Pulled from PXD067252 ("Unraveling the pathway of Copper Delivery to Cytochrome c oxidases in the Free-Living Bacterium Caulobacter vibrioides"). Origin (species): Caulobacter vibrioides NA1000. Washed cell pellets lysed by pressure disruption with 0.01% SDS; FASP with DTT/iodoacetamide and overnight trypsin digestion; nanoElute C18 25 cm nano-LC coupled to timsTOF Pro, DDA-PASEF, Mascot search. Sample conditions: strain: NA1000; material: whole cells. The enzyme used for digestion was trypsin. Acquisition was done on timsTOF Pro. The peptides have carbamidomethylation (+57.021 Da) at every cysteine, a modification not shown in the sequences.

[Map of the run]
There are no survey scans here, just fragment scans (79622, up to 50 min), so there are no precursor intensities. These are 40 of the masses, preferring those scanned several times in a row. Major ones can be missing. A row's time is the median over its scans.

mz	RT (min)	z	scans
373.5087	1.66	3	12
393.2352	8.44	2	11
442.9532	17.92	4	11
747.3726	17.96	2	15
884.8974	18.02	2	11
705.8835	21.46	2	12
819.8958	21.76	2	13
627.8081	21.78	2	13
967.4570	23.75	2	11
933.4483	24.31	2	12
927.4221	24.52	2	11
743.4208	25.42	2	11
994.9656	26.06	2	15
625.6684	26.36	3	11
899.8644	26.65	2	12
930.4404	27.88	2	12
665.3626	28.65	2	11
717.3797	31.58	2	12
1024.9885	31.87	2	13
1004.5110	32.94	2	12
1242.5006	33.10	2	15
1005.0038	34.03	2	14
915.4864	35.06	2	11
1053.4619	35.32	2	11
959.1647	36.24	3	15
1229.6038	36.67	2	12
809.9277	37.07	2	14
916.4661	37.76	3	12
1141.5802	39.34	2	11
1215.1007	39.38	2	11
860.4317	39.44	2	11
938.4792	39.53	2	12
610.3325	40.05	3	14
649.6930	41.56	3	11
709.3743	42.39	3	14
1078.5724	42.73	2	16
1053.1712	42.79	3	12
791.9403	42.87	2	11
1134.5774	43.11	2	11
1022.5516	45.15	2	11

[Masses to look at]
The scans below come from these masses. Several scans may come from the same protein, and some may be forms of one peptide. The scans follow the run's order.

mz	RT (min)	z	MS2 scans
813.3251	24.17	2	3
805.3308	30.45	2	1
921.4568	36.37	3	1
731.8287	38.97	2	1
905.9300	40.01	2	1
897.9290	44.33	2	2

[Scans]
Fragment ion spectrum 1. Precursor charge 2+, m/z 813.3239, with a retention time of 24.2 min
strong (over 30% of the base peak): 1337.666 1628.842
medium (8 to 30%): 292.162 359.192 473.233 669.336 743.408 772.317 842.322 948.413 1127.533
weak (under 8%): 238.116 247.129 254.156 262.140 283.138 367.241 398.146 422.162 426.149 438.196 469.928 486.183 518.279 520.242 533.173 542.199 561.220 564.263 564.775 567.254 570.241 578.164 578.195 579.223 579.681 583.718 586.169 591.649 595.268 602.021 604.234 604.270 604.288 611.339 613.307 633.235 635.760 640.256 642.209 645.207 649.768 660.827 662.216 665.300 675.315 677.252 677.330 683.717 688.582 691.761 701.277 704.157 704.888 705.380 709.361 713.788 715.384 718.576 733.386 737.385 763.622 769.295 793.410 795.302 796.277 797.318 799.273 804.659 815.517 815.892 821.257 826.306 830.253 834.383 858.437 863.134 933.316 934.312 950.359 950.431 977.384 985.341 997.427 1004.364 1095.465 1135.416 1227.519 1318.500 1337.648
Proposed peptide: EPGCSM(ox)CLAMNPDK
Reliability: 90%
Protein: 3-isopropylmalate dehydratase large subunit (leuC, B8GY66)
Fragment annotation:
mz,ion
262.140,y2
359.192,y3
473.233,y4
604.270,y5
675.315,y6
948.413,y8
1095.465,y9
691.761,y12-NH3++
426.149,b4-H2O
933.316,b8-H2O
1004.364,b9-H2O
1135.416,b10-H2O
934.312,b8-H2O M+1

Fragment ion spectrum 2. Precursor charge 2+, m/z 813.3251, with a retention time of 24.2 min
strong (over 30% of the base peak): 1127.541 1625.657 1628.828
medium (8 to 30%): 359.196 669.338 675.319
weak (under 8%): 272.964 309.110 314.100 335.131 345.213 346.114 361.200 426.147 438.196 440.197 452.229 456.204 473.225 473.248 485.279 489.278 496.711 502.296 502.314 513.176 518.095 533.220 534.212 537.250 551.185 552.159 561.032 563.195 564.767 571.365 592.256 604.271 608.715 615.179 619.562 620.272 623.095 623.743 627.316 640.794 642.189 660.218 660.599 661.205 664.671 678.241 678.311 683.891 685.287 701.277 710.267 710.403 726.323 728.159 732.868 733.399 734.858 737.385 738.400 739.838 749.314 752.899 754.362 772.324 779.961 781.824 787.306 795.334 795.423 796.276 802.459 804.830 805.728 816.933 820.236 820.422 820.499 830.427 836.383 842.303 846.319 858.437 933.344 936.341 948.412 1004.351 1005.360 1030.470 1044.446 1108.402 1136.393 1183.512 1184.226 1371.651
Same precursor as scan 1 and at about the same time. The peaks in common include scan 1's y3, y5, y6 and y8.
Proposed peptide: EPGCSM(ox)CLAMNPDK
Reliability: 90%
Protein: 3-isopropylmalate dehydratase large subunit (leuC, B8GY66)
Fragment annotation:
mz,ion
359.196,y3
604.271,y5
675.319,y6
948.412,y8
456.204,y4-NH3
426.147,b4-H2O
513.176,b5-H2O
660.218,b6-H2O
820.236,b7-H2O
933.344,b8-H2O
1004.351,b9-H2O
1005.360,b9-H2O M+1

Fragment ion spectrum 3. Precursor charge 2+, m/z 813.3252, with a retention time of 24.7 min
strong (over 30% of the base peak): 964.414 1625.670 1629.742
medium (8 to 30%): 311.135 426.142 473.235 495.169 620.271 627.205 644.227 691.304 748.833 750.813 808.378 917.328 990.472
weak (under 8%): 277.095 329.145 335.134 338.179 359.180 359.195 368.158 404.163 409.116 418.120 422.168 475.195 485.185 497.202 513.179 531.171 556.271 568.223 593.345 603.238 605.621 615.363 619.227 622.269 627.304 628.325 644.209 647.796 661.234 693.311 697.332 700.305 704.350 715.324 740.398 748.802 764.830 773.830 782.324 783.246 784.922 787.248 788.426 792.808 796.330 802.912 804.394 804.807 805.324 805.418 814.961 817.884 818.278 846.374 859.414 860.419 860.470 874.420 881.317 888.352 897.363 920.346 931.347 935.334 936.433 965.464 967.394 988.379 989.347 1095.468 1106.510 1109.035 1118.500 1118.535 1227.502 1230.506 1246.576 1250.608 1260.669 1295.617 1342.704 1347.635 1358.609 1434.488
The same precursor as scan 1. A modification may sit on another residue here, which would move the fragments between the two sites. Recurring here: that scan's y3, y4 and y9.
Proposed peptide: EPGCSMCLAM(ox)NPDK
Reliability: 99%
Protein: 3-isopropylmalate dehydratase large subunit (leuC, B8GY66)
Fragment annotation:
mz,ion
359.195,y3
473.235,y4
620.271,y5
691.304,y6
804.394,y7
964.414,y8
1095.468,y9
748.802,y13++
935.334,b8
556.271,y5-CH4SO
603.238,y5-NH3
740.398,y7-CH4SO
1118.500,y10-CH4SO
426.142,b4-H2O
513.179,b5-H2O
644.209,b6-H2O
917.328,b8-H2O
988.379,b9-H2O
804.807,parent-NH3++

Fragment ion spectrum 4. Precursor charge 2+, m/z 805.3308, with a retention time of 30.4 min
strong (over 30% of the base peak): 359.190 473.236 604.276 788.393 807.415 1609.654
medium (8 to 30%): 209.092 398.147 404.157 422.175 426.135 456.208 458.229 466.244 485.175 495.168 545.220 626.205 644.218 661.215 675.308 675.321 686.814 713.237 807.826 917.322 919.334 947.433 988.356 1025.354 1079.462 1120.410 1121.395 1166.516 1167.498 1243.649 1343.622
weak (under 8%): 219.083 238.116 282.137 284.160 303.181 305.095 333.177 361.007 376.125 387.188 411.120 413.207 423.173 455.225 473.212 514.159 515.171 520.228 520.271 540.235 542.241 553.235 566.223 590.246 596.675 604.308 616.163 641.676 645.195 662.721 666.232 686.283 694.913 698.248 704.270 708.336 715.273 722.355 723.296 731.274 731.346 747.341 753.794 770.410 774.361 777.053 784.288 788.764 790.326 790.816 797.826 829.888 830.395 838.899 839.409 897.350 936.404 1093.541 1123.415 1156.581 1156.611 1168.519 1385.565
Against scan 1, this peptide measures about 15.99 Da lighter. Shared peaks include that scan's y3, y4, y5 and y6. Moved by the same mass: scan 1's y9 to 1079.462.
Proposed peptide: EPGCSMCLAMNPDK
Reliability: 99%
Protein: 3-isopropylmalate dehydratase large subunit (leuC, B8GY66)
Fragment annotation:
mz,ion
359.190,y3
473.236,y4
604.276,y5
675.308,y6
788.393,y7
1079.462,y9
540.235,y9++
455.225,y4-H2O
456.208,y4-NH3
209.092,b2-H2O
644.218,b6-H2O
917.322,b8-H2O
988.356,b9-H2O

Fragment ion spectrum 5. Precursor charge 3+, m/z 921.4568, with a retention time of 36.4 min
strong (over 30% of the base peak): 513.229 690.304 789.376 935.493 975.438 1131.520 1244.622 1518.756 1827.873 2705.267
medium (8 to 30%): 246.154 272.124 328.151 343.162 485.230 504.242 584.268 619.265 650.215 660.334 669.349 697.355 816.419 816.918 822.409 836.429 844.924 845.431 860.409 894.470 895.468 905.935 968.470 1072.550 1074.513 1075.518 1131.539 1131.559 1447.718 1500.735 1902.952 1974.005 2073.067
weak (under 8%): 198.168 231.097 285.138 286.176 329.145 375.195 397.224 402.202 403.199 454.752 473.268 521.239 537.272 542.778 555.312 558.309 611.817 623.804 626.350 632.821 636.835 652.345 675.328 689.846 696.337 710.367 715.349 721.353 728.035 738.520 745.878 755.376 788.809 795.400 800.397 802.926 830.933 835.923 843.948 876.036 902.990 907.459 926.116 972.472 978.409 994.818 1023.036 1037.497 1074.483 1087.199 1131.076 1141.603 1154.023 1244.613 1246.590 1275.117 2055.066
Proposed peptide: TLAVADHNIPTEGQALGVDAVADEEAR
Reliability: 99%
Protein: 3-isopropylmalate dehydratase large subunit (leuC, B8GY66)
Fragment annotation:
mz,ion
246.154,y2
375.195,y3
504.242,y4
619.265,y5
690.304,y6
789.376,y7
860.409,y8
975.438,y9
1074.513,y10
1131.520,y11
1244.613,y12
1500.735,y15
1827.873,y18
286.176,b3
822.409,b8
935.493,b9
660.334,b13++
1447.718,b14
1518.756,b15
816.419,b16++
844.924,b17++
894.470,b18++
1902.952,b19
1974.005,b20
2073.067,b21
1072.550,b22++
905.935,y18-NH3++
403.199,b8-NH3++
1244.622,b12-H2O
715.349,b14-H2O++
835.923,b17-H2O++
836.429,b17-NH3++
2055.066,b21-H2O
231.097,internal-TE
272.124,internal-GVD
328.151,internal-PTE
343.162,internal-GVDA
513.229,internal-PTEGQ
584.268,internal-PTEGQA
816.918,b16++ M+1
1075.518,y10 M+1

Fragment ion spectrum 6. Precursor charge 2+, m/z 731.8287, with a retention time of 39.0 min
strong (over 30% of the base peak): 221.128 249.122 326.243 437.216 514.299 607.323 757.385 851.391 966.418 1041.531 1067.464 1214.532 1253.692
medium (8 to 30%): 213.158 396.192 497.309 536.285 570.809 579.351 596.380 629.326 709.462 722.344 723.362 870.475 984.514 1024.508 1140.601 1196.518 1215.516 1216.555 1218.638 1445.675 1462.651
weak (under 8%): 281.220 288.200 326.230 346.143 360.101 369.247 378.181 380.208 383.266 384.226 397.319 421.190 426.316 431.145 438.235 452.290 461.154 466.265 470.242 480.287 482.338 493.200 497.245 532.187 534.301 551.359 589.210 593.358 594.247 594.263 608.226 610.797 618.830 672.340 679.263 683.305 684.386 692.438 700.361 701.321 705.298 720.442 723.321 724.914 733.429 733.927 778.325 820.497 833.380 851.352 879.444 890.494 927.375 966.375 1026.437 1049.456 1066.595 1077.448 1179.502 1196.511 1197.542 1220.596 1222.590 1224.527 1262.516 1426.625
Proposed peptide: TFFTDEDAVFDR
Reliability: 99%
Protein: 3-isopropylmalate dehydratase large subunit (leuC, B8GY66)
Fragment annotation:
mz,ion
437.216,y3
536.285,y4
607.323,y5
722.344,y6
851.391,y7
966.418,y8
1067.464,y9
1214.532,y10
249.122,b2
396.192,b3
497.245,b4
927.375,b8
1026.437,b9
833.380,y7-H2O
1049.456,y9-H2O
1196.518,y10-H2O
378.181,b3-H2O
594.263,b5-H2O
221.128,a2
723.321,parent-NH3++
1462.651,parent
360.101,internal-DED
431.145,internal-DEDA
461.154,internal-TDED

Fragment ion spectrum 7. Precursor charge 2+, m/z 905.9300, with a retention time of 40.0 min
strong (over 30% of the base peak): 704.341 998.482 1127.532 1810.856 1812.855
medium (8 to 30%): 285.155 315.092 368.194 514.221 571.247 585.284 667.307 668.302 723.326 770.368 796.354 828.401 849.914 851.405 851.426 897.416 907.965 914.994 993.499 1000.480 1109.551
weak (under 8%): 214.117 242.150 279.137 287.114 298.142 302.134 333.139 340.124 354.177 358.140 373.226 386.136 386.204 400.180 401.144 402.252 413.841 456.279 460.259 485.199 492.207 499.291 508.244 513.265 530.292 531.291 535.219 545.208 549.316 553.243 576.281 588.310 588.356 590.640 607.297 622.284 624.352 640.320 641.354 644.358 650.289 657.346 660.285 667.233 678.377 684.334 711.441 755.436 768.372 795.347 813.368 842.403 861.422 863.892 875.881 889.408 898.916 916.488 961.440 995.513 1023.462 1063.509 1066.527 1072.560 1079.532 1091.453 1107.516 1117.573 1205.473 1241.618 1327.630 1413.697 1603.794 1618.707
Proposed peptide: NVADNGIEFFPM(ox)GDIR
Reliability: 99%
Protein: 3-isopropylmalate dehydratase large subunit (leuC, B8GY66)
Fragment annotation:
mz,ion
460.259,y4
607.297,y5
704.341,y6
851.405,y7
998.482,y8
1127.532,y9
214.117,b2
285.155,b3
400.180,b4
514.221,b5
571.247,b6
684.334,b7
813.368,b8
1107.516,b10
386.204,y3-NH3
640.320,y11-H2O++
553.243,b6-H2O
667.307,b7-NH3
796.354,b8-NH3
1618.707,b15-H2O
897.416,parent-NH3++
1810.856,parent

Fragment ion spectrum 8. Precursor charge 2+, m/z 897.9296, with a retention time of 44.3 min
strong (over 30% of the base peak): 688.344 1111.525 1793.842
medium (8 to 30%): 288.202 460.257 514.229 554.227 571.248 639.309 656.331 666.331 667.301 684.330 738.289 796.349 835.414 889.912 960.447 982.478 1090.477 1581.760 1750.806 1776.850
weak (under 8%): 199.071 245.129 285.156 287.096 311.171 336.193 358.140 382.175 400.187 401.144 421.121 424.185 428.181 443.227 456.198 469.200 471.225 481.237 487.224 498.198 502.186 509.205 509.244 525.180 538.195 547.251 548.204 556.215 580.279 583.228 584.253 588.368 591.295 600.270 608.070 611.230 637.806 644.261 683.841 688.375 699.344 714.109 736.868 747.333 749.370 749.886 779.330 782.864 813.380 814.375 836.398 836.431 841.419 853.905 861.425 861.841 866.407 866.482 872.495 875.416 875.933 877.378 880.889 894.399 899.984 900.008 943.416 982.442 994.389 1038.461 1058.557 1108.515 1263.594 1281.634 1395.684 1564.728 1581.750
Compared with scan 7, this peptide measures about 16.00 Da lighter. Shared peaks include that scan's b3, b4, b5, b6, b7, b8 and y4. Shifted by that mass: scan 7's y5 to 591.295, y6 to 688.344, y7 to 835.414, y8 to 982.478, y9 to 1111.525.
Proposed peptide: NVADNGIEFFPMGDIR
Reliability: 99%
Protein: 3-isopropylmalate dehydratase large subunit (leuC, B8GY66)
Fragment annotation:
mz,ion
288.202,y2
460.257,y4
591.295,y5
688.344,y6
835.414,y7
982.478,y8
1111.525,y9
1281.634,y11
1395.684,y12
1581.750,y14
285.156,b3
400.187,b4
514.229,b5
571.248,b6
684.330,b7
813.380,b8
960.447,b9
443.227,y4-NH3
547.251,y9-H2O++
1263.594,y11-H2O
747.333,y13-NH3++
1564.728,y14-NH3
782.864,y14-NH3++
382.175,b4-H2O
554.227,b6-NH3
666.331,b7-H2O
667.301,b7-NH3
796.349,b8-NH3
943.416,b9-NH3
1090.477,b10-NH3
245.129,internal-FP
358.140,internal-ADNG
424.185,internal-EFF

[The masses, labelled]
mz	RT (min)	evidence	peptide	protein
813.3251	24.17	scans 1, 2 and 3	EPGCSMCLAM(ox)NPDK	leuC
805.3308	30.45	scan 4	EPGCSMCLAMNPDK	leuC
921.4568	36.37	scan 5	TLAVADHNIPTEGQALGVDAVADEEAR	leuC
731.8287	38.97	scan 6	TFFTDEDAVFDR	leuC
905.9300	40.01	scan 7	NVADNGIEFFPM(ox)GDIR	leuC
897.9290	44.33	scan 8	NVADNGIEFFPMGDIR	leuC

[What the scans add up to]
- Scans 1, 2, 3, 4, 5, 6, 7 and 8: 4 peptides of 3-isopropylmalate dehydratase large subunit (leuC, B8GY66). These scans cover residues 57-83, 92-107, 267-278 and 412-425 of its 479 residues.